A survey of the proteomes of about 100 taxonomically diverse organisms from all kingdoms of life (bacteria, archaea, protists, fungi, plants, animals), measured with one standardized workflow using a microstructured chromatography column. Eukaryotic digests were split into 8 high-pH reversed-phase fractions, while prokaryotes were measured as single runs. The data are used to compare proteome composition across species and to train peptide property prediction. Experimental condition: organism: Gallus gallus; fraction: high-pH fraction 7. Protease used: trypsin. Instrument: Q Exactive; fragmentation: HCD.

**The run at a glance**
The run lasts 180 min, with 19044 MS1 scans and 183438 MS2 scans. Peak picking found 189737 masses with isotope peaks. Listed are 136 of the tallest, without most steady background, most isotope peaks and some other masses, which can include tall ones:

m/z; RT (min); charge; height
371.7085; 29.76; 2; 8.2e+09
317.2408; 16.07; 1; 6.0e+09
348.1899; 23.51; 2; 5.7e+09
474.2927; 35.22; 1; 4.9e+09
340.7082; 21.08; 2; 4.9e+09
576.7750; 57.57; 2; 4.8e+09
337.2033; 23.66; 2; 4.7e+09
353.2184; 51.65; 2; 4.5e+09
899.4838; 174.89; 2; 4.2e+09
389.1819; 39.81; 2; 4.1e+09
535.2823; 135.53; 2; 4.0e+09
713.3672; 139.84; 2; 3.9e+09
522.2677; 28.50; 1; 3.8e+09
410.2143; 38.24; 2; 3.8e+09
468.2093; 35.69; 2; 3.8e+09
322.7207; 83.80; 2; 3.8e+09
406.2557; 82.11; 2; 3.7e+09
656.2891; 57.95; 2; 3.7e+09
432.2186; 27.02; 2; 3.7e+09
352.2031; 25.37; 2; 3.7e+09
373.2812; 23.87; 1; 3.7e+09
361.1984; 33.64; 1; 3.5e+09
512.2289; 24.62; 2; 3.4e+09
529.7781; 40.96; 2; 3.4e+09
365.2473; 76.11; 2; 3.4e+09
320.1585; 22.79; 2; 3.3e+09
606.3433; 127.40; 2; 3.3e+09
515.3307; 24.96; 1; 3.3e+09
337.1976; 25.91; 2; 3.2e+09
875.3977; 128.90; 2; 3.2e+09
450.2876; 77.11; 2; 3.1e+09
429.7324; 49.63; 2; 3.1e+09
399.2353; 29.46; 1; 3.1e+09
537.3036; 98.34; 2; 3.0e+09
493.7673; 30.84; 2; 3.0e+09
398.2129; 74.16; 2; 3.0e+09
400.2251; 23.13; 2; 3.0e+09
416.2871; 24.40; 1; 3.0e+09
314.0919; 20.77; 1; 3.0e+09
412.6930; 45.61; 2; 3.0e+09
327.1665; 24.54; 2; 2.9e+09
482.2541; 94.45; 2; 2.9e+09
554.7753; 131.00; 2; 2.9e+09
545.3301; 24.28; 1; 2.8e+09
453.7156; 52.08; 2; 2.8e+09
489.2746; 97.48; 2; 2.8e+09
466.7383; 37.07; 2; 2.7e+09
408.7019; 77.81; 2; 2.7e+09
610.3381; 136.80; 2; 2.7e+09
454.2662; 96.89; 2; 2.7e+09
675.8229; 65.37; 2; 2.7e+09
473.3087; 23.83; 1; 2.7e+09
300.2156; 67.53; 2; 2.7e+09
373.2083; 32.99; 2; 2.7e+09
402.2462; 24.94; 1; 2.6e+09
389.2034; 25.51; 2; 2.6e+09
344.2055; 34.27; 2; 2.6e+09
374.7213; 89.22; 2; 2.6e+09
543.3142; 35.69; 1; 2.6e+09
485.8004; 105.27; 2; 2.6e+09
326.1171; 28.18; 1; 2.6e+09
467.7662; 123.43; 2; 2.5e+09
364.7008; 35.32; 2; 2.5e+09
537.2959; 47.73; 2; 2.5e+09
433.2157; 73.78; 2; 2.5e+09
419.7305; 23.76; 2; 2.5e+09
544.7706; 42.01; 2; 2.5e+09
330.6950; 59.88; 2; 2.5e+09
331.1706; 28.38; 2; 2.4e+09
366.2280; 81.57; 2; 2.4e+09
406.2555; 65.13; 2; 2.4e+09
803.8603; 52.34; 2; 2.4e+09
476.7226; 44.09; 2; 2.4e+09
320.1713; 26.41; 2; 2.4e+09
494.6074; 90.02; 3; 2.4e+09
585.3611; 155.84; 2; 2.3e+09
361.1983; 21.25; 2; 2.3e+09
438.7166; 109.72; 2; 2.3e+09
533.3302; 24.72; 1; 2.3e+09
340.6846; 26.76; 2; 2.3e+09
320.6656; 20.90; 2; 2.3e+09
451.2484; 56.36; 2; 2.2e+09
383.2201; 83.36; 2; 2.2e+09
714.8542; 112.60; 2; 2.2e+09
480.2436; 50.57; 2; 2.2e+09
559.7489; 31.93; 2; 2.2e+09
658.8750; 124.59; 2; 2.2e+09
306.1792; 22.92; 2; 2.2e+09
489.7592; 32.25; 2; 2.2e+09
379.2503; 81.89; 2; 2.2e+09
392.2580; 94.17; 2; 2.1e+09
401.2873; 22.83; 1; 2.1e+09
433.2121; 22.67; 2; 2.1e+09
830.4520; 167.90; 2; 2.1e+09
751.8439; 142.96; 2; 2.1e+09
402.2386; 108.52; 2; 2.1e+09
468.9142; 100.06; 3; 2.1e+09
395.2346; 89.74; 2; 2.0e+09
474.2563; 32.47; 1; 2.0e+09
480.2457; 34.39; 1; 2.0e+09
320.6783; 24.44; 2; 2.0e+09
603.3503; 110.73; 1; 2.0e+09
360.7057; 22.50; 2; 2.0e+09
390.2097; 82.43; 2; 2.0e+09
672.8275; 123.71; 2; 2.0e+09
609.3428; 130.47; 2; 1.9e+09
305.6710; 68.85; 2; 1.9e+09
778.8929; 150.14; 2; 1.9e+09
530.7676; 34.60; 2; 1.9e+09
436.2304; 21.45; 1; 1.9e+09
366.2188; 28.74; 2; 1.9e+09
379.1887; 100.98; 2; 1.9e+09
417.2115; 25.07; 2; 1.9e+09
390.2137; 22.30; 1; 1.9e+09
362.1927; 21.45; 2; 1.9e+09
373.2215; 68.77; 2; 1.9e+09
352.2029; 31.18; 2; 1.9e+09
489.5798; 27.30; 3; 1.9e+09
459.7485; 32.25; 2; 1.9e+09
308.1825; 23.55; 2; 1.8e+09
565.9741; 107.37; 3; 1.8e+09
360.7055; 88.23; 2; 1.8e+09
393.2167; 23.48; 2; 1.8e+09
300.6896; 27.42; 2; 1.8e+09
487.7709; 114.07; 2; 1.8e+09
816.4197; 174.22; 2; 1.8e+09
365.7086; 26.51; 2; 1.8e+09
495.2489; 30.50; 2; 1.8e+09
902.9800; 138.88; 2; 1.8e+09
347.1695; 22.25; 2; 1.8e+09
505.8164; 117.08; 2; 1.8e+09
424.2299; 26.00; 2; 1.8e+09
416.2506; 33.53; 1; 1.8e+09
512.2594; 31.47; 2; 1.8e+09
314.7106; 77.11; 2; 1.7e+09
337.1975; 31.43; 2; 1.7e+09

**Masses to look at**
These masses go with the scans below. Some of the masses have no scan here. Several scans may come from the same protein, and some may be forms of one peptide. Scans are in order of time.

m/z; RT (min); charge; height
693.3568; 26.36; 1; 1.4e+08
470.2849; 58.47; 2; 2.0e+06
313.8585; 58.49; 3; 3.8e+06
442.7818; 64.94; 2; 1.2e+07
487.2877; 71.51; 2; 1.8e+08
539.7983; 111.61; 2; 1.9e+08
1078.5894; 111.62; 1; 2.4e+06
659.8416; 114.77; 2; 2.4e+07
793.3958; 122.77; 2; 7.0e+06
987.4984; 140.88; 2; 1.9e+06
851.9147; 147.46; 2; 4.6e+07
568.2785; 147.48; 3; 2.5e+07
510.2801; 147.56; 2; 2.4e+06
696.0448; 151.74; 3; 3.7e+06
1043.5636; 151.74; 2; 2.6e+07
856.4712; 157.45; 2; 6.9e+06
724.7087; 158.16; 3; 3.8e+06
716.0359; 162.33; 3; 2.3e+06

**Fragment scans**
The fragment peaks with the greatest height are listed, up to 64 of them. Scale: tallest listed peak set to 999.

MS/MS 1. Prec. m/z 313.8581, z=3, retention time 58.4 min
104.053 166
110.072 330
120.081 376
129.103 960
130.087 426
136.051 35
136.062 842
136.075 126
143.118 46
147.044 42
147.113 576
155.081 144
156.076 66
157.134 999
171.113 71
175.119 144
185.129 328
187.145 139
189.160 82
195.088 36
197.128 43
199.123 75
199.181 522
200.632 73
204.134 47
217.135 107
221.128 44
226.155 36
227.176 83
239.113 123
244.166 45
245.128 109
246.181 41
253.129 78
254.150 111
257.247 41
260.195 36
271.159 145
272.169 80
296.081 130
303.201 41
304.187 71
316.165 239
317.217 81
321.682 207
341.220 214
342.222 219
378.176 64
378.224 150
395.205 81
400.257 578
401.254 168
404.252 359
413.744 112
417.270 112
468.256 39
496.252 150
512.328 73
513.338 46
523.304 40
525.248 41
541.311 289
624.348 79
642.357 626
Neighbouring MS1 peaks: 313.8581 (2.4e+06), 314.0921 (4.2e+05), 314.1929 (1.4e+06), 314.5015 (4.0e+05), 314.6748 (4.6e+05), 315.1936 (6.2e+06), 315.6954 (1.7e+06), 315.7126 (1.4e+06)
Sequence: LALTHSGLK
ID confidence: 0.99
Source protein: TOPBP1 interacting checkpoint and replication regulator (TICRR, A0A8V0ZIL1)
Marked peaks: 157.134 [a2] | 129.103 [y1-H2O] | 642.357 [y6] | 147.113 [y1] | 130.087 [y1-NH3] | 404.252 [y4] | 110.072 [imm H] | 185.129 [b2] | 541.311 [y5] | 321.682 [y6 2+] | 378.224 [y7 2+] | 271.159 [y5 2+] | 413.744 [y8 2+] | 395.205 [HSGL internal] | 317.217 [y3] | 624.348 [y6-H2O] | 523.304 [y5-H2O] | 260.195 [y2]

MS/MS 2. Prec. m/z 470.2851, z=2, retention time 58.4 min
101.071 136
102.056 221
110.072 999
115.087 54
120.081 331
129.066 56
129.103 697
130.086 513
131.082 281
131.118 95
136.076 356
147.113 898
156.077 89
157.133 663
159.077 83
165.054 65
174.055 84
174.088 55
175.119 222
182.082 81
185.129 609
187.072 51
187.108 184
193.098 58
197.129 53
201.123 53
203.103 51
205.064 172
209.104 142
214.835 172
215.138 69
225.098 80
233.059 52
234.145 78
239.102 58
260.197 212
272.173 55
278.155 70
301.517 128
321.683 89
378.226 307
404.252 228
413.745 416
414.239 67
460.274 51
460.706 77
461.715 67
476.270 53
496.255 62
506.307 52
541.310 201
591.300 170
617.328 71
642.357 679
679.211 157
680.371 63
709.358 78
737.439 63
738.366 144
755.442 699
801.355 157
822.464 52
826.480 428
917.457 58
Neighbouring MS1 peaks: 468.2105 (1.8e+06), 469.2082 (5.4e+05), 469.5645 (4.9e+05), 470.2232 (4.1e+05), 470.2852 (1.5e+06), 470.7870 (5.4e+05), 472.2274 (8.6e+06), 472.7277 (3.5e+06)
Same neutral mass as scan 1, in a different charge state and at about the same time. The peaks in common include that scan's y1, y2, y4, y5, y6, y6 2+, y7 2+ and y8 2+.
Sequence: LALTHSGLK
ID confidence: 0.95
Source protein: TOPBP1 interacting checkpoint and replication regulator (TICRR, A0A8V0ZIL1)
Marked peaks: 110.072 [imm H] | 147.113 [y1] | 755.442 [y7] | 129.103 [y1-H2O] | 642.357 [y6] | 157.133 [a2] | 185.129 [b2] | 130.086 [y1-NH3] | 826.480 [y8] | 413.745 [y8 2+] | 378.226 [y7 2+] | 404.252 [y4] | 260.197 [y2] | 541.310 [y5] | 321.683 [y6 2+] | 225.098 [HS internal] | 215.138 [LT internal] | 680.371 [b7] | 197.129 [LT-H2O internal]

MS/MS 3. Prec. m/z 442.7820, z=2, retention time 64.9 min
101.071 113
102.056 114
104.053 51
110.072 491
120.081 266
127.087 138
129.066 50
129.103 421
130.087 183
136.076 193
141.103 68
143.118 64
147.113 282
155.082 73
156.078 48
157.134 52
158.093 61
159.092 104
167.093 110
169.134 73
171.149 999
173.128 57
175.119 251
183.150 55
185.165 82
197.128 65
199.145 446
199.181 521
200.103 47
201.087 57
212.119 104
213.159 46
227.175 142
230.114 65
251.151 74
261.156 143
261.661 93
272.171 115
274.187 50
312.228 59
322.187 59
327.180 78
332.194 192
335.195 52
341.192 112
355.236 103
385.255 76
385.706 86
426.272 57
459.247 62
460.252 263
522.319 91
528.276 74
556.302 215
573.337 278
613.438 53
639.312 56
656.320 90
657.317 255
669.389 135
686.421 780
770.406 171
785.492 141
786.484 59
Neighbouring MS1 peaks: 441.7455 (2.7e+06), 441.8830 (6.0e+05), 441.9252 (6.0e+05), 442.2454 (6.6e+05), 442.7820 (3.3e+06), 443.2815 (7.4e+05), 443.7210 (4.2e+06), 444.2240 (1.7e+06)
Sequence: VVLIQANK
ID confidence: 0.99
Source protein: Protein transport protein Sec31A (SEC31A, Q5F3X8)
Marked peaks: 171.149 [a2] | 686.421 [y6] | 199.181 [LI-CO internal] | 199.145 [b2] | 129.103 [y1-H2O] | 147.113 [y1] | 573.337 [y5] | 460.252 [y4] | 332.194 [y3] | 130.087 [y1-NH3] | 261.156 [y2] | 227.175 [LI internal] | 785.492 [y7] | 669.389 [y6-NH3] | 101.071 [imm Q] | 355.236 [LIQ internal] | 185.165 [VL-CO internal] | 312.228 [b3] | 426.272 [LIQA internal] | 200.103 [QA internal] | 213.159 [VL internal]

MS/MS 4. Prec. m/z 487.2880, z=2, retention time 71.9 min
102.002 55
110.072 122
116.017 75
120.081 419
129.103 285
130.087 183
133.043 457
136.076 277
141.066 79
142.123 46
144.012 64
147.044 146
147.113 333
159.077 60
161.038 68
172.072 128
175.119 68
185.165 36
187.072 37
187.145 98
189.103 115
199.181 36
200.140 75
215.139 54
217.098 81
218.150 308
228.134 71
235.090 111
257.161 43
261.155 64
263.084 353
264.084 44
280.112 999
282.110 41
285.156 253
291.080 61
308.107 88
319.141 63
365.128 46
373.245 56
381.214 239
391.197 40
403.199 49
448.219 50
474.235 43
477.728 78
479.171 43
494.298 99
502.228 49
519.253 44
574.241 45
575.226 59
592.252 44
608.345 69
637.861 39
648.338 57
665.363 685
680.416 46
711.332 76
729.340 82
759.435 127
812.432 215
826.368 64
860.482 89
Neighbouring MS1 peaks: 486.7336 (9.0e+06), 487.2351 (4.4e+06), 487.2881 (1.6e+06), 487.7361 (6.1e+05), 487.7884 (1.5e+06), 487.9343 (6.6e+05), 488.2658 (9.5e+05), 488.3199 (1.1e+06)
Sequence: ITSALNLNK
ID confidence: 0.65
Not ruled out: other 0.35
Source protein: Protein transport protein Sec31A (SEC31A, Q5F3X8), if the peptide is right
Marked peaks: 147.113 [y1] | 129.103 [y1-H2O] | 130.087 [y1-NH3] | 759.435 [y7] | 187.145 [a2] | 860.482 [y8] | 261.155 [y2] | 215.139 [b2]
Another precursor seems to contribute: C(+57.02)FGNLYAK [z=2] - 218.150 [y2] | 308.107 [b2] | 365.128 [b3] | 381.214 [y3] | 479.171 [b4] | 494.298 [y4] | 592.252 [b5] | 665.363 [y6] | 812.432 [y7]

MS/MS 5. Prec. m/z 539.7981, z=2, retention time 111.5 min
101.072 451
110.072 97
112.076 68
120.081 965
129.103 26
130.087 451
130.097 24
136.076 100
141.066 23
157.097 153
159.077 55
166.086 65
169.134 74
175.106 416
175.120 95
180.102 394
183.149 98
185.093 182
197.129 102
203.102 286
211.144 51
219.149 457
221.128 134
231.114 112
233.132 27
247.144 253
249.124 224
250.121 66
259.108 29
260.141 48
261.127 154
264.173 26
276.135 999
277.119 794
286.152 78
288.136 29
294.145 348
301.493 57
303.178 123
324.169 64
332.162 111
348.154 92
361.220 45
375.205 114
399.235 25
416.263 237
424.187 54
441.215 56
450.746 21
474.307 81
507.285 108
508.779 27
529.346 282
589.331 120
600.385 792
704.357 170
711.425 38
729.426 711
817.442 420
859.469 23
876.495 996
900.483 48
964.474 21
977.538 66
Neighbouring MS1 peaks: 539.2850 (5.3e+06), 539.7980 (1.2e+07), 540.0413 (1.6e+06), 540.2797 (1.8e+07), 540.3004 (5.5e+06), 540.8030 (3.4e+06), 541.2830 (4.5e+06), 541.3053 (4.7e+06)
Sequence: TTFEALIQR
ID confidence: 0.99
Source protein: Protein transport protein Sec31A (SEC31A, Q5F3X8)
Marked peaks: 876.495 [y7] | 120.081 [imm F] | 277.119 [FE internal] | 600.385 [y5] | 729.426 [y6] | 101.072 [imm Q] | 175.106 [a2] | 203.102 [b2] | 529.346 [y4] | 416.263 [y3] | 249.124 [TF internal] | 185.093 [b2-H2O] | 221.128 [TF-CO internal] | 303.178 [y2] | 231.114 [TF-H2O internal] | 332.162 [b3-H2O] | 175.120 [y1] | 348.154 [FEA internal] | 286.152 [y2-NH3] | 977.538 [y8] | 259.108 [FE-H2O internal] | 399.235 [y3-NH3] | 859.469 [y7-NH3]
Another precursor seems to contribute: LM(+15.99)LDDIVSR [z=2] - 261.127 [b2] | 361.220 [y3] | 474.307 [y4] | 589.331 [y5] | 704.357 [y6] | 817.442 [y7] | 964.474 [y8]

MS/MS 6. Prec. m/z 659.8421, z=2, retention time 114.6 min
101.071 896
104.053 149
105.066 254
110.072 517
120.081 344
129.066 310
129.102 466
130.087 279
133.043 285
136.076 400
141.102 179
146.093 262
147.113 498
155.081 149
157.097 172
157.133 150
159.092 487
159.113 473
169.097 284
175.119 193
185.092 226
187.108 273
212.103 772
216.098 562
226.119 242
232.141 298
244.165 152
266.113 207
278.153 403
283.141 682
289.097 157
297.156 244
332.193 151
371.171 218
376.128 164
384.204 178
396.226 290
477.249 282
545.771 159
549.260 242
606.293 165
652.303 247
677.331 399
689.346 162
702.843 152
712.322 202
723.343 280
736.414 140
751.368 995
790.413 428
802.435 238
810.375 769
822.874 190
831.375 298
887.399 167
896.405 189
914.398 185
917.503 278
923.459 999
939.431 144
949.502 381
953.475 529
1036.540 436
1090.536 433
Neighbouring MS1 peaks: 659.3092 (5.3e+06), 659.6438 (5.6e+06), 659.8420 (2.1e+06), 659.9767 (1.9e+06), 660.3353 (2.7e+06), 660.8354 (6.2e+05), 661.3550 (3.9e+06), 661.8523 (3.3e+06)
Sequence: NPAILSAASFDGR
ID confidence: 0.85
Not ruled out: NPALLSAASFDGR 0.15
Mass alone cannot separate the I and L versions.
Source protein: Protein transport protein Sec31A (SEC31A, Q5F3X8)
Marked peaks, taking the likeliest candidate: 923.459 [y9] | 212.103 [b2] | 810.375 [y8] | 283.141 [b3] | 1036.540 [y10] | 120.081 [imm F] | 232.141 [y2] | 396.226 [b4] | 723.343 [y7] | 652.303 [y6] | 266.113 [b3-NH3] | 175.119 [y1]
Another precursor seems to contribute: VSQC(+57.02)PGAWHYLAEAQMK [z=3] - 147.113 [y1] | 187.108 [b2] | 278.153 [y2] | 477.249 [y4] | 606.293 [y5] | 677.331 [y6] | 790.413 [y7] | 953.475 [y8] | 1090.536 [y9]

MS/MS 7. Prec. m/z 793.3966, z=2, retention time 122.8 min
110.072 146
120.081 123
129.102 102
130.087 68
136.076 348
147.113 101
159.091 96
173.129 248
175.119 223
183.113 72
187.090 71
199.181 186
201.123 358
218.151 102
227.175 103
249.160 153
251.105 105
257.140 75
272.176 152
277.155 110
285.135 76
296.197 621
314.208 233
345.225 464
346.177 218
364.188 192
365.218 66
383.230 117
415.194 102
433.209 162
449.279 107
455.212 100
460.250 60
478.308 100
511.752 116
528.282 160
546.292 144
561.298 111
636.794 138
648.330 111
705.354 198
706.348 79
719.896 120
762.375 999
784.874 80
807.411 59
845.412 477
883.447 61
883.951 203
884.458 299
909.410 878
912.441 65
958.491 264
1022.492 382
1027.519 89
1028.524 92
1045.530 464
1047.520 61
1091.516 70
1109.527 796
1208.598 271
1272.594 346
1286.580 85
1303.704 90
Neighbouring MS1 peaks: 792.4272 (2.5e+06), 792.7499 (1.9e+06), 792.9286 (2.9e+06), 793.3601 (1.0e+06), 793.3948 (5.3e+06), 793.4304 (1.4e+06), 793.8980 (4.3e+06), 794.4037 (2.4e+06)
Sequence: LSIYSIM(+15.99)GGSTDGLR
ID confidence: 0.99
Source protein: a variant or close relative of Protein transport protein Sec31A (SEC31A, Q5F3X8)
Marked peaks: 762.375 [y8] | 909.410 [y9] | 1109.527 [y11] | 296.197 [b3-H2O] | 845.412 [y9-CH4SO] | 345.225 [y3] | 1045.530 [y11-CH4SO] | 1022.492 [y10] | 201.123 [b2] | 136.076 [imm Y] | 1272.594 [y12] | 1208.598 [y12-CH4SO] | 958.491 [y10-CH4SO] | 173.129 [a2] | 314.208 [b3] | 175.119 [y1] | 346.177 [SIY-H2O internal] | 705.354 [y7] | 364.188 [SIY internal] | 249.160 [IY-CO internal] | 546.292 [b5-H2O] | 636.794 [y12 2+] | 511.752 [y10 2+] | 561.298 [y5] | 648.330 [y6] | 277.155 [IY internal] | 251.105 [YS internal] | 455.212 [y9 2+] | 183.113 [b2-H2O] | 1091.516 [y11-H2O] | 460.250 [y4]

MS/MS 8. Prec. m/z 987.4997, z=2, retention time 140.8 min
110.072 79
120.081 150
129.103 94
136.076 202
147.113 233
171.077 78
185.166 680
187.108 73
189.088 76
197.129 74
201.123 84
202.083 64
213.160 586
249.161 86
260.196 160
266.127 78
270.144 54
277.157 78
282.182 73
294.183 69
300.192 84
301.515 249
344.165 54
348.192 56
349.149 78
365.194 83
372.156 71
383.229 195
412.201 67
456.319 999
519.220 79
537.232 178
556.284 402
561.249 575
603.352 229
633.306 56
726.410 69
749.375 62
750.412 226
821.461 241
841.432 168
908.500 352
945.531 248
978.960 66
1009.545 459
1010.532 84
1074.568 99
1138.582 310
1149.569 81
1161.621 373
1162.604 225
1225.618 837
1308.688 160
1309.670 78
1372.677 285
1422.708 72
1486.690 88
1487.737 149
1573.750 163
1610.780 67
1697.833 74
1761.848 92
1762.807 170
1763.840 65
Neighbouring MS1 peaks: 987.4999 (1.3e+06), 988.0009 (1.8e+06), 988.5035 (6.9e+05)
Sequence: IVSTSNFSETSAFM(+15.99)PVLK
ID confidence: 0.99
Source protein: Protein transport protein Sec31A (SEC31A, Q5F3X8)
Marked peaks: 456.319 [y4] | 1225.618 [y11] | 185.166 [a2] | 213.160 [b2] | 1009.545 [y9] | 1161.621 [y11-CH4SO] | 908.500 [y8] | 1138.582 [y10] | 1372.677 [y12] | 821.461 [y7] | 147.113 [y1] | 603.352 [y5] | 750.412 [y6] | 383.229 [b4-H2O] | 1573.750 [y14] | 1308.688 [y12-CH4SO] | 260.196 [y2] | 120.081 [imm F] | 129.103 [y1-H2O] | 1761.848 [y16] | 300.192 [b3] | 349.149 [SNF internal] | 171.077 [ST-H2O internal] | 189.088 [ST internal] | 197.129 [PV internal] | 1697.833 [y16-CH4SO] | 187.108 [VS internal] | 282.182 [b3-H2O] | 202.083 [SN internal] | 749.375 [b7] | 344.165 [M(+15.99)PV internal]

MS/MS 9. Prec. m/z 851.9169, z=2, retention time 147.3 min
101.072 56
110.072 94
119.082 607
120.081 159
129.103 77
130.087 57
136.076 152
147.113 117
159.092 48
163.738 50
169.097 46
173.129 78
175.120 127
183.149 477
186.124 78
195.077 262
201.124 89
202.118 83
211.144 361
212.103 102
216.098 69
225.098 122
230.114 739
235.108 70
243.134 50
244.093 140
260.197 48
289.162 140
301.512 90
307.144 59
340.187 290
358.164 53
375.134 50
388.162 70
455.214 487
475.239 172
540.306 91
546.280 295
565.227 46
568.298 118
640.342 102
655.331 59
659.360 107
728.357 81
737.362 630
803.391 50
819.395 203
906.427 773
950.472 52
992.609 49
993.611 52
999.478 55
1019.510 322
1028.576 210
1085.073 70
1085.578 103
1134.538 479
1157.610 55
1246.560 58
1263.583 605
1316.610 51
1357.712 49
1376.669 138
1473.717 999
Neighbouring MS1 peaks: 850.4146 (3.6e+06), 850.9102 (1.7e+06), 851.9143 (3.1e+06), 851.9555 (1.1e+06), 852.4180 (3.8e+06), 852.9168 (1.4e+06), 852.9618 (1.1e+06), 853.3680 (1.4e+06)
Sequence: TQPLEDISC(+57.02)IAWNR
ID confidence: 0.99
Source protein: Protein transport protein Sec31A (SEC31A, Q5F3X8)
Marked peaks: 1473.717 [y12] | 906.427 [y7] | 230.114 [b2] | 737.362 [y12 2+] | 1263.583 [y10] | 455.214 [PLED internal] | 1134.538 [y9] | 183.149 [PL-CO internal] | 211.144 [PL internal] | 1019.510 [y8] | 546.280 [y4] | 340.187 [PLE internal] | 819.395 [y6] | 475.239 [y3] | 289.162 [y2] | 1376.669 [y11] | 175.120 [y1] | 568.298 [PLEDI internal] | 659.360 [y5] | 212.103 [b2-H2O] | 201.124 [IS internal] | 202.118 [a2] | 728.357 [y12-H2O 2+] | 173.129 [IS-CO internal] | 655.331 [PLEDIS internal] | 1246.560 [y10-NH3] | 101.072 [imm Q] | 358.164 [LED internal] | 243.134 [LE internal] | 159.092 [imm W]

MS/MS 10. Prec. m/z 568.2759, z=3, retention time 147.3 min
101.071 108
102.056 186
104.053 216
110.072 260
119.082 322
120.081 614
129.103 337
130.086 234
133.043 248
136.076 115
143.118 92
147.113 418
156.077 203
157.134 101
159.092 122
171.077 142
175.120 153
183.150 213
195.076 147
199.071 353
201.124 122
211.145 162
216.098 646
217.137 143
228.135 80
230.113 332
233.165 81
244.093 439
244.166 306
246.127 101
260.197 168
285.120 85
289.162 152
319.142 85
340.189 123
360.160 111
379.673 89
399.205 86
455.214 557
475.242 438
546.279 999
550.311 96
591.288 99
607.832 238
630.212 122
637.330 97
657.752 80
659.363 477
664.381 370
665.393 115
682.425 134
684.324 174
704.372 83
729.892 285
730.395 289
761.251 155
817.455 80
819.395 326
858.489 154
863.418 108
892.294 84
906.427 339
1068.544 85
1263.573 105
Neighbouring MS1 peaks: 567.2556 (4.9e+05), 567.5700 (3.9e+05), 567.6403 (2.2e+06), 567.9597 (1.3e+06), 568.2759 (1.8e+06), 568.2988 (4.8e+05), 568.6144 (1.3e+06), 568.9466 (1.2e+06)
Same neutral mass as scan 9, in a different charge state and at about the same time. Shared peaks include scan 9's y1, y2, y3, y4, y5, y6, y7 and y10.
Sequence: TQPLEDISC(+57.02)IAWNR
ID confidence: 0.90
Source protein: Protein transport protein Sec31A (SEC31A, Q5F3X8)
Marked peaks: 546.279 [y4] | 455.214 [PLED internal] | 659.363 [y5] | 475.242 [y3] | 906.427 [y7] | 230.113 [b2] | 819.395 [y6] | 133.043 [imm C(cam)] | 102.056 [imm E] | 684.324 [b6] | 175.120 [y1] | 289.162 [y2] | 340.189 [PLE internal] | 159.092 [imm W] | 101.071 [imm Q] | 1263.573 [y10]

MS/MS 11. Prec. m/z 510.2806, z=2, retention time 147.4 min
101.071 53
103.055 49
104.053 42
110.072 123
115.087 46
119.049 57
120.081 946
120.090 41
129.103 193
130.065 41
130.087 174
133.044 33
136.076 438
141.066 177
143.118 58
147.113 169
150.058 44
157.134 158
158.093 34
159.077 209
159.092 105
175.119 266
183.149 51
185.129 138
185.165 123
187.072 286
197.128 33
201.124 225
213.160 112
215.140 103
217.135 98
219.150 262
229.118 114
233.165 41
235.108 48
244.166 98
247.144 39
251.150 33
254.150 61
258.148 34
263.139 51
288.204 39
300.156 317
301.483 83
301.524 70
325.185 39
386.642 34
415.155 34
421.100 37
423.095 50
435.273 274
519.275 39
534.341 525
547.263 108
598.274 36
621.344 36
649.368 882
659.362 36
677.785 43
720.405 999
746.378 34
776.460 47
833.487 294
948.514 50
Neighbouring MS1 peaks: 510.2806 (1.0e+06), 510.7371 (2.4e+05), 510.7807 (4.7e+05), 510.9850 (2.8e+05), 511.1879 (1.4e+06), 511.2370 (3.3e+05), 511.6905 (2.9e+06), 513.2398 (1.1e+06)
Sequence: ADLADVFLR
ID confidence: 0.99
Source protein: TOPBP1 interacting checkpoint and replication regulator (TICRR, A0A8V0ZIL1)
Marked peaks: 720.405 [y6] | 120.081 [imm F] | 649.368 [y5] | 534.341 [y4] | 300.156 [b3] | 833.487 [y7] | 187.072 [b2] | 435.273 [y3] | 175.119 [y1] | 219.150 [VF-CO internal] | 201.124 [DL-CO internal] | 159.077 [a2] | 157.134 [LA-CO internal] | 185.129 [LA internal] | 229.118 [DL internal] | 948.514 [y8] | 288.204 [y2] | 247.144 [VF internal] | 325.185 [y5 2+] | 158.093 [y1-NH3]

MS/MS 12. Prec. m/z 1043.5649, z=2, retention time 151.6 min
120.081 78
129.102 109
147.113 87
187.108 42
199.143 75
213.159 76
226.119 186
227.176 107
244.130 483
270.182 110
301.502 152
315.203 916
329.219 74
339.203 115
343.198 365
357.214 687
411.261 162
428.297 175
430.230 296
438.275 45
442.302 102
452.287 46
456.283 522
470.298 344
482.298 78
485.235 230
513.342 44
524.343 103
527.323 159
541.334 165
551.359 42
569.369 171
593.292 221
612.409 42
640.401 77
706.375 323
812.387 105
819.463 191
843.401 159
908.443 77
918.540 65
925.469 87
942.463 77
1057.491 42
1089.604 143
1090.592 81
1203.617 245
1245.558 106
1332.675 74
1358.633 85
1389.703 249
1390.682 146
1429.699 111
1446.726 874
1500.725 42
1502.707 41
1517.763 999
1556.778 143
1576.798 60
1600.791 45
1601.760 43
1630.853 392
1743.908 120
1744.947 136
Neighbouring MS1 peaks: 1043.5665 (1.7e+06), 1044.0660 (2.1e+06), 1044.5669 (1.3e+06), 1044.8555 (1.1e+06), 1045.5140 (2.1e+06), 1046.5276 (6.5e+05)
Sequence: VSGVLIAGGENGNVILYDPAK
ID confidence: 0.99
Source protein: Protein transport protein Sec31A (SEC31A, Q5F3X8)
Marked peaks: 1517.763 [y15] | 315.203 [y3] | 1446.726 [y14] | 357.214 [SGVL internal] | 456.283 [b5] | 244.130 [b3] | 1630.853 [y16] | 343.198 [b4] | 706.375 [y6] | 430.230 [y4] | 1389.703 [y13] | 593.292 [y5] | 819.463 [y7] | 226.119 [b3-H2O] | 569.369 [b6] | 1089.604 [y10] | 1429.699 [y14-NH3] | 270.182 [GVL internal] | 129.102 [y1-H2O] | 227.176 [LI internal] | 147.113 [y1] | 640.401 [b7] | 213.159 [VL internal] | 1332.675 [y12] | 918.540 [y8] | 438.275 [b5-H2O] | 187.108 [b2] | 551.359 [b6-H2O] | 612.409 [a7] | 1500.725 [y15-NH3]

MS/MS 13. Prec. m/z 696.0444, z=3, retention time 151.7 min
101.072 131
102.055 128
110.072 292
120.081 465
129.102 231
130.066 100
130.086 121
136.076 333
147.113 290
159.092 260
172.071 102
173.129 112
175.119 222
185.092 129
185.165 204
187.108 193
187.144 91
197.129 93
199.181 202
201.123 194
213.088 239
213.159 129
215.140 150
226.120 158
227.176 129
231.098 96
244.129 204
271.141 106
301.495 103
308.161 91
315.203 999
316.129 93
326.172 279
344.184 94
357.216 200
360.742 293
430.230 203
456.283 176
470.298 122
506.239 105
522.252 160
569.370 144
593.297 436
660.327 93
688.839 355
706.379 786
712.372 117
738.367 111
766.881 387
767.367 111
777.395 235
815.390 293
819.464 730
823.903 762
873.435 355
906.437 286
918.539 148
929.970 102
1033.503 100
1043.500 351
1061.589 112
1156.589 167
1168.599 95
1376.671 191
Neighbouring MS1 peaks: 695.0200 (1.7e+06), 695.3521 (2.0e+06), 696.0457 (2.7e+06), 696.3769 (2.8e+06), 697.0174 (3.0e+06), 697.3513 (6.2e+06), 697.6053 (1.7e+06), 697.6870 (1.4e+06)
Same neutral mass as scan 12, at another charge and at about the same time. The peaks in common include that scan's b6, y1, y3, y4, y5, y6, y7 and y8.
Sequence: VSGVLIAGGENGNVILYDPAK
ID confidence: 0.99
Source protein: Protein transport protein Sec31A (SEC31A, Q5F3X8)
Marked peaks: 315.203 [y3] | 706.379 [y6] | 819.464 [y7] | 593.297 [y5] | 136.076 [imm Y] | 147.113 [y1] | 129.102 [y1-H2O] | 244.129 [b3] | 430.230 [y4] | 357.216 [SGVL internal] | 201.123 [y2-NH3] | 187.108 [b2] | 456.283 [b5] | 226.120 [b3-H2O] | 918.539 [y8] | 569.370 [b6] | 102.055 [imm E] | 130.086 [y1-NH3] | 271.141 [GNV internal] | 1168.599 [b13]

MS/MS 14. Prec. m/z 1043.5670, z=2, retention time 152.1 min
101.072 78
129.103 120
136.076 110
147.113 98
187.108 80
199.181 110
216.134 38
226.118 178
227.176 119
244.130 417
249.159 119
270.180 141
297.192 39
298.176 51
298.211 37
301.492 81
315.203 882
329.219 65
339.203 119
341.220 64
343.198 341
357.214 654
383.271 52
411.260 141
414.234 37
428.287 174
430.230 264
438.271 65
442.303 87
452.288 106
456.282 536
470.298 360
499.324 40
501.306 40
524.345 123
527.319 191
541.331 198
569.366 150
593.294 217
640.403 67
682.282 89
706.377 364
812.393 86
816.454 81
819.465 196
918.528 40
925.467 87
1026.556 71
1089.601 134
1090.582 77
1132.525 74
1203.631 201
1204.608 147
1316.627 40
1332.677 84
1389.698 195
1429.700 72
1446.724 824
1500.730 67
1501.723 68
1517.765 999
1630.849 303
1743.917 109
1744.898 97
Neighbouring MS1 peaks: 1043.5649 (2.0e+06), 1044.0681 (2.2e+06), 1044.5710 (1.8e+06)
The same precursor as scan 12. Recurring here: that scan's y7, y8, y10, y12, y13, y14, y15 and y16.
Sequence: VSGVLIAGGENGNVILYDPAK
ID confidence: 0.99
Source protein: Protein transport protein Sec31A (SEC31A, Q5F3X8)
Marked peaks: 1517.765 [y15] | 315.203 [y3] | 1446.724 [y14] | 357.214 [SGVL internal] | 456.282 [b5] | 244.130 [b3] | 706.377 [y6] | 343.198 [b4] | 1630.849 [y16] | 430.230 [y4] | 593.294 [y5] | 1203.631 [y11] | 819.465 [y7] | 1389.698 [y13] | 226.118 [b3-H2O] | 428.287 [a5] | 569.366 [b6] | 270.180 [GVL internal] | 1089.601 [y10] | 129.103 [y1-H2O] | 227.176 [LI internal] | 136.076 [imm Y] | 199.181 [LI-CO internal] | 1743.917 [y17] | 147.113 [y1] | 1332.677 [y12] | 187.108 [b2] | 1429.700 [y14-NH3] | 1501.723 [y15-NH3 isotope] | 1500.730 [y15-NH3] | 640.403 [b7] | 438.271 [b5-H2O] | 298.176 [y3-NH3] | 918.528 [y8] | 297.192 [y3-H2O] | 216.134 [a3] | 298.211 [LIA internal]

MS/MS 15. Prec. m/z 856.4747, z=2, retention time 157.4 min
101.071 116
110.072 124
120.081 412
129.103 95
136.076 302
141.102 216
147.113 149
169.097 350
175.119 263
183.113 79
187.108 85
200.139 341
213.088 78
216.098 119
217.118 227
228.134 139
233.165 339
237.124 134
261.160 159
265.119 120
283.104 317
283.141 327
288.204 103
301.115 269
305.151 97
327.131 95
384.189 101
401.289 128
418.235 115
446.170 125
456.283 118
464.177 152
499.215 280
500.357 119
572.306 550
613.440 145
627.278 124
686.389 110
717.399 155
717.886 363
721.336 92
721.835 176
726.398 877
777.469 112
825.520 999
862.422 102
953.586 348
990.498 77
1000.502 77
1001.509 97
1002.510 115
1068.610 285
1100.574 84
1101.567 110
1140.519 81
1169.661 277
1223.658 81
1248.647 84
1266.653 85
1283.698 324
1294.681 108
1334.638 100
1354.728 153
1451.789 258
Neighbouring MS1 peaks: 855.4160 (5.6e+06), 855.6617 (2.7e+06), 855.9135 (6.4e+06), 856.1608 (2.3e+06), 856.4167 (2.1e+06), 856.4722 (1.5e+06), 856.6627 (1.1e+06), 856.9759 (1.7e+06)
Sequence: FLPANTDQPDIVLLR
ID confidence: 0.99
Source protein: Protein transport protein Sec31A (SEC31A, Q5F3X8)
Marked peaks: 825.520 [y7] | 726.398 [y13 2+] | 120.081 [imm F] | 717.886 [y13-NH3 2+] | 169.097 [PA internal] | 953.586 [y8] | 233.165 [a2] | 283.141 [PAN internal] | 1283.698 [y11] | 1068.610 [y9] | 499.215 [PANTD internal] | 1169.661 [y10] | 175.119 [y1] | 1451.789 [y13] | 141.102 [PA-CO internal] | 261.160 [b2] | 717.399 [y13-H2O 2+] | 1354.728 [y12] | 613.440 [y5] | 401.289 [y3] | 627.278 [PANTDQ internal] | 216.098 [NT internal] | 500.357 [y4] | 101.071 [imm Q] | 288.204 [y2] | 384.189 [PANT internal] | 213.088 [PD internal]

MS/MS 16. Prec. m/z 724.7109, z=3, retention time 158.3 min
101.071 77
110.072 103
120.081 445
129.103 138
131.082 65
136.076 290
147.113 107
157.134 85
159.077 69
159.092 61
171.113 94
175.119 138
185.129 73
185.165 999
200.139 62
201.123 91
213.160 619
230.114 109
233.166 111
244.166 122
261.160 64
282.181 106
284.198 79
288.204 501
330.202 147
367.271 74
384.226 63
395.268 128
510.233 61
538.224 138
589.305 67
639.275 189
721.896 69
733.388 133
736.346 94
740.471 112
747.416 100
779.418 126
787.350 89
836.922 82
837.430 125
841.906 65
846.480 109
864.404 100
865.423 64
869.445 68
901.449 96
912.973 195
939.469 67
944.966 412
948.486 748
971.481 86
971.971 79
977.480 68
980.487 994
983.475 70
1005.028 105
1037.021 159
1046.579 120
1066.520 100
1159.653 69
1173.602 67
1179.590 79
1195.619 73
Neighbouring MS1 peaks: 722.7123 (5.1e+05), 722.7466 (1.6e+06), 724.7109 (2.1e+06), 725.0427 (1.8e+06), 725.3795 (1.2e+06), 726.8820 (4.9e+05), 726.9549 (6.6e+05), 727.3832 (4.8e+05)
Sequence: VLASEDDRLPVIQM(+15.99)WDLR
ID confidence: 0.99
Source protein: Protein transport protein Sec31A (SEC31A, Q5F3X8)
Marked peaks: 185.165 [a2] | 980.487 [y16 2+] | 948.486 [y16-CH4SO 2+] | 213.160 [b2] | 288.204 [y2] | 944.966 [y15 2+] | 1037.021 [y17 2+] | 175.119 [y1] | 779.418 [y12 2+] | 837.430 [y13 2+ isotope] | 1005.028 [y17-CH4SO 2+] | 747.416 [y12-CH4SO 2+] | 864.404 [y6] | 901.449 [y14 2+] | 736.346 [y5] | 971.481 [y16-H2O 2+] | 157.134 [LA-CO internal] | 836.922 [y13 2+] | 971.971 [y16-NH3 2+] | 284.198 [b3] | 101.071 [imm Q] | 1195.619 [b11] | 185.129 [LA internal] | 159.077 [AS internal] | 721.896 [y11 2+] | 869.445 [y14-CH4SO 2+] | 977.480 [y7] | 589.305 [y4] | 1173.602 [y9] | 131.082 [AS-CO internal] | 159.092 [imm W]

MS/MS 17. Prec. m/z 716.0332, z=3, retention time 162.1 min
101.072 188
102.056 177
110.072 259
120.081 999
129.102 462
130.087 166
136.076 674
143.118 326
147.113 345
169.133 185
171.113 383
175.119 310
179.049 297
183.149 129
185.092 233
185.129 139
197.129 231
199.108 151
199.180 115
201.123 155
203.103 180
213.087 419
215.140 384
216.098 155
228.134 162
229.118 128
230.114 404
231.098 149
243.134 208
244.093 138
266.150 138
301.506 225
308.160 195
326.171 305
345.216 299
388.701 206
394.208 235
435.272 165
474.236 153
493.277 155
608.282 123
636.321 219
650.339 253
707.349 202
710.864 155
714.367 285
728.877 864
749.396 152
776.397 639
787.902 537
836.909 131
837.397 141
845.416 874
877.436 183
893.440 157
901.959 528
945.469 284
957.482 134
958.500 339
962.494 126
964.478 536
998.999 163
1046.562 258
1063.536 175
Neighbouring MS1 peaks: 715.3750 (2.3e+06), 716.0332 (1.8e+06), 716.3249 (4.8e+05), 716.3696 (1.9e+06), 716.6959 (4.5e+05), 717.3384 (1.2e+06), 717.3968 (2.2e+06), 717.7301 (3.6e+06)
Sequence: ETLLDFQWDRPEIASPTK
ID confidence: 0.90
Source protein: TOPBP1 interacting checkpoint and replication regulator (TICRR, A0A8V0ZIL1)
Marked peaks: 120.081 [imm F] | 845.416 [y14 2+] | 787.902 [y13 2+] | 901.959 [y15 2+] | 129.102 [y1-H2O] | 213.087 [b2-H2O] | 147.113 [y1] | 958.500 [y16 2+] | 326.171 [b3-H2O] | 345.216 [y3] | 714.367 [y12 2+] | 650.339 [y11 2+] | 101.072 [imm Q] | 203.103 [a2] | 102.056 [a1] | 130.087 [y1-NH3] | 893.440 [y15-NH3 2+] | 231.098 [b2] | 836.909 [y14-NH3 2+]

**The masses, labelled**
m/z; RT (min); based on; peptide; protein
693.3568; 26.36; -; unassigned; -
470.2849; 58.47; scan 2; LALTHSGLK; TICRR
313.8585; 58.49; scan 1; LALTHSGLK; TICRR
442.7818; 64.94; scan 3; VVLIQANK; SEC31A
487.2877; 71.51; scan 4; ITSALNLNK (uncertain); SEC31A, if the peptide is right
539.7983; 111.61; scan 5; TTFEALIQR; SEC31A
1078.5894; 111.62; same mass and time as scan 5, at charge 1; TTFEALIQR; SEC31A
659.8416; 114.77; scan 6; NPAILSAASFDGR; SEC31A
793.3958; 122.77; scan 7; LSIYSIM(+15.99)GGSTDGLR; a variant or close relative of SEC31A
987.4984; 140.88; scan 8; IVSTSNFSETSAFM(+15.99)PVLK; SEC31A
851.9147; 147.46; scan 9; TQPLEDISC(+57.02)IAWNR; SEC31A
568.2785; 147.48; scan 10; TQPLEDISC(+57.02)IAWNR; SEC31A
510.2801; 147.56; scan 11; ADLADVFLR; TICRR
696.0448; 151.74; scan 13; VSGVLIAGGENGNVILYDPAK; SEC31A
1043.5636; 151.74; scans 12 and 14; VSGVLIAGGENGNVILYDPAK; SEC31A
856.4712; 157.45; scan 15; FLPANTDQPDIVLLR; SEC31A
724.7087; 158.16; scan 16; VLASEDDRLPVIQM(+15.99)WDLR; SEC31A
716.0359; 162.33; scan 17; ETLLDFQWDRPEIASPTK; TICRR

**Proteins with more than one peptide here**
- Scans 1, 2, 11 and 17: 3 peptides of TOPBP1 interacting checkpoint and replication regulator (TICRR, A0A8V0ZIL1). These scans cover residues 99-125 and 251-259 of its 1938 residues.
- Scans 3, 5, 6, 7, 8, 9, 10, 12, 13, 14, 15 and 16: 9 peptides of Protein transport protein Sec31A (SEC31A, Q5F3X8) or of its close relatives. Scan 4 may belong here too.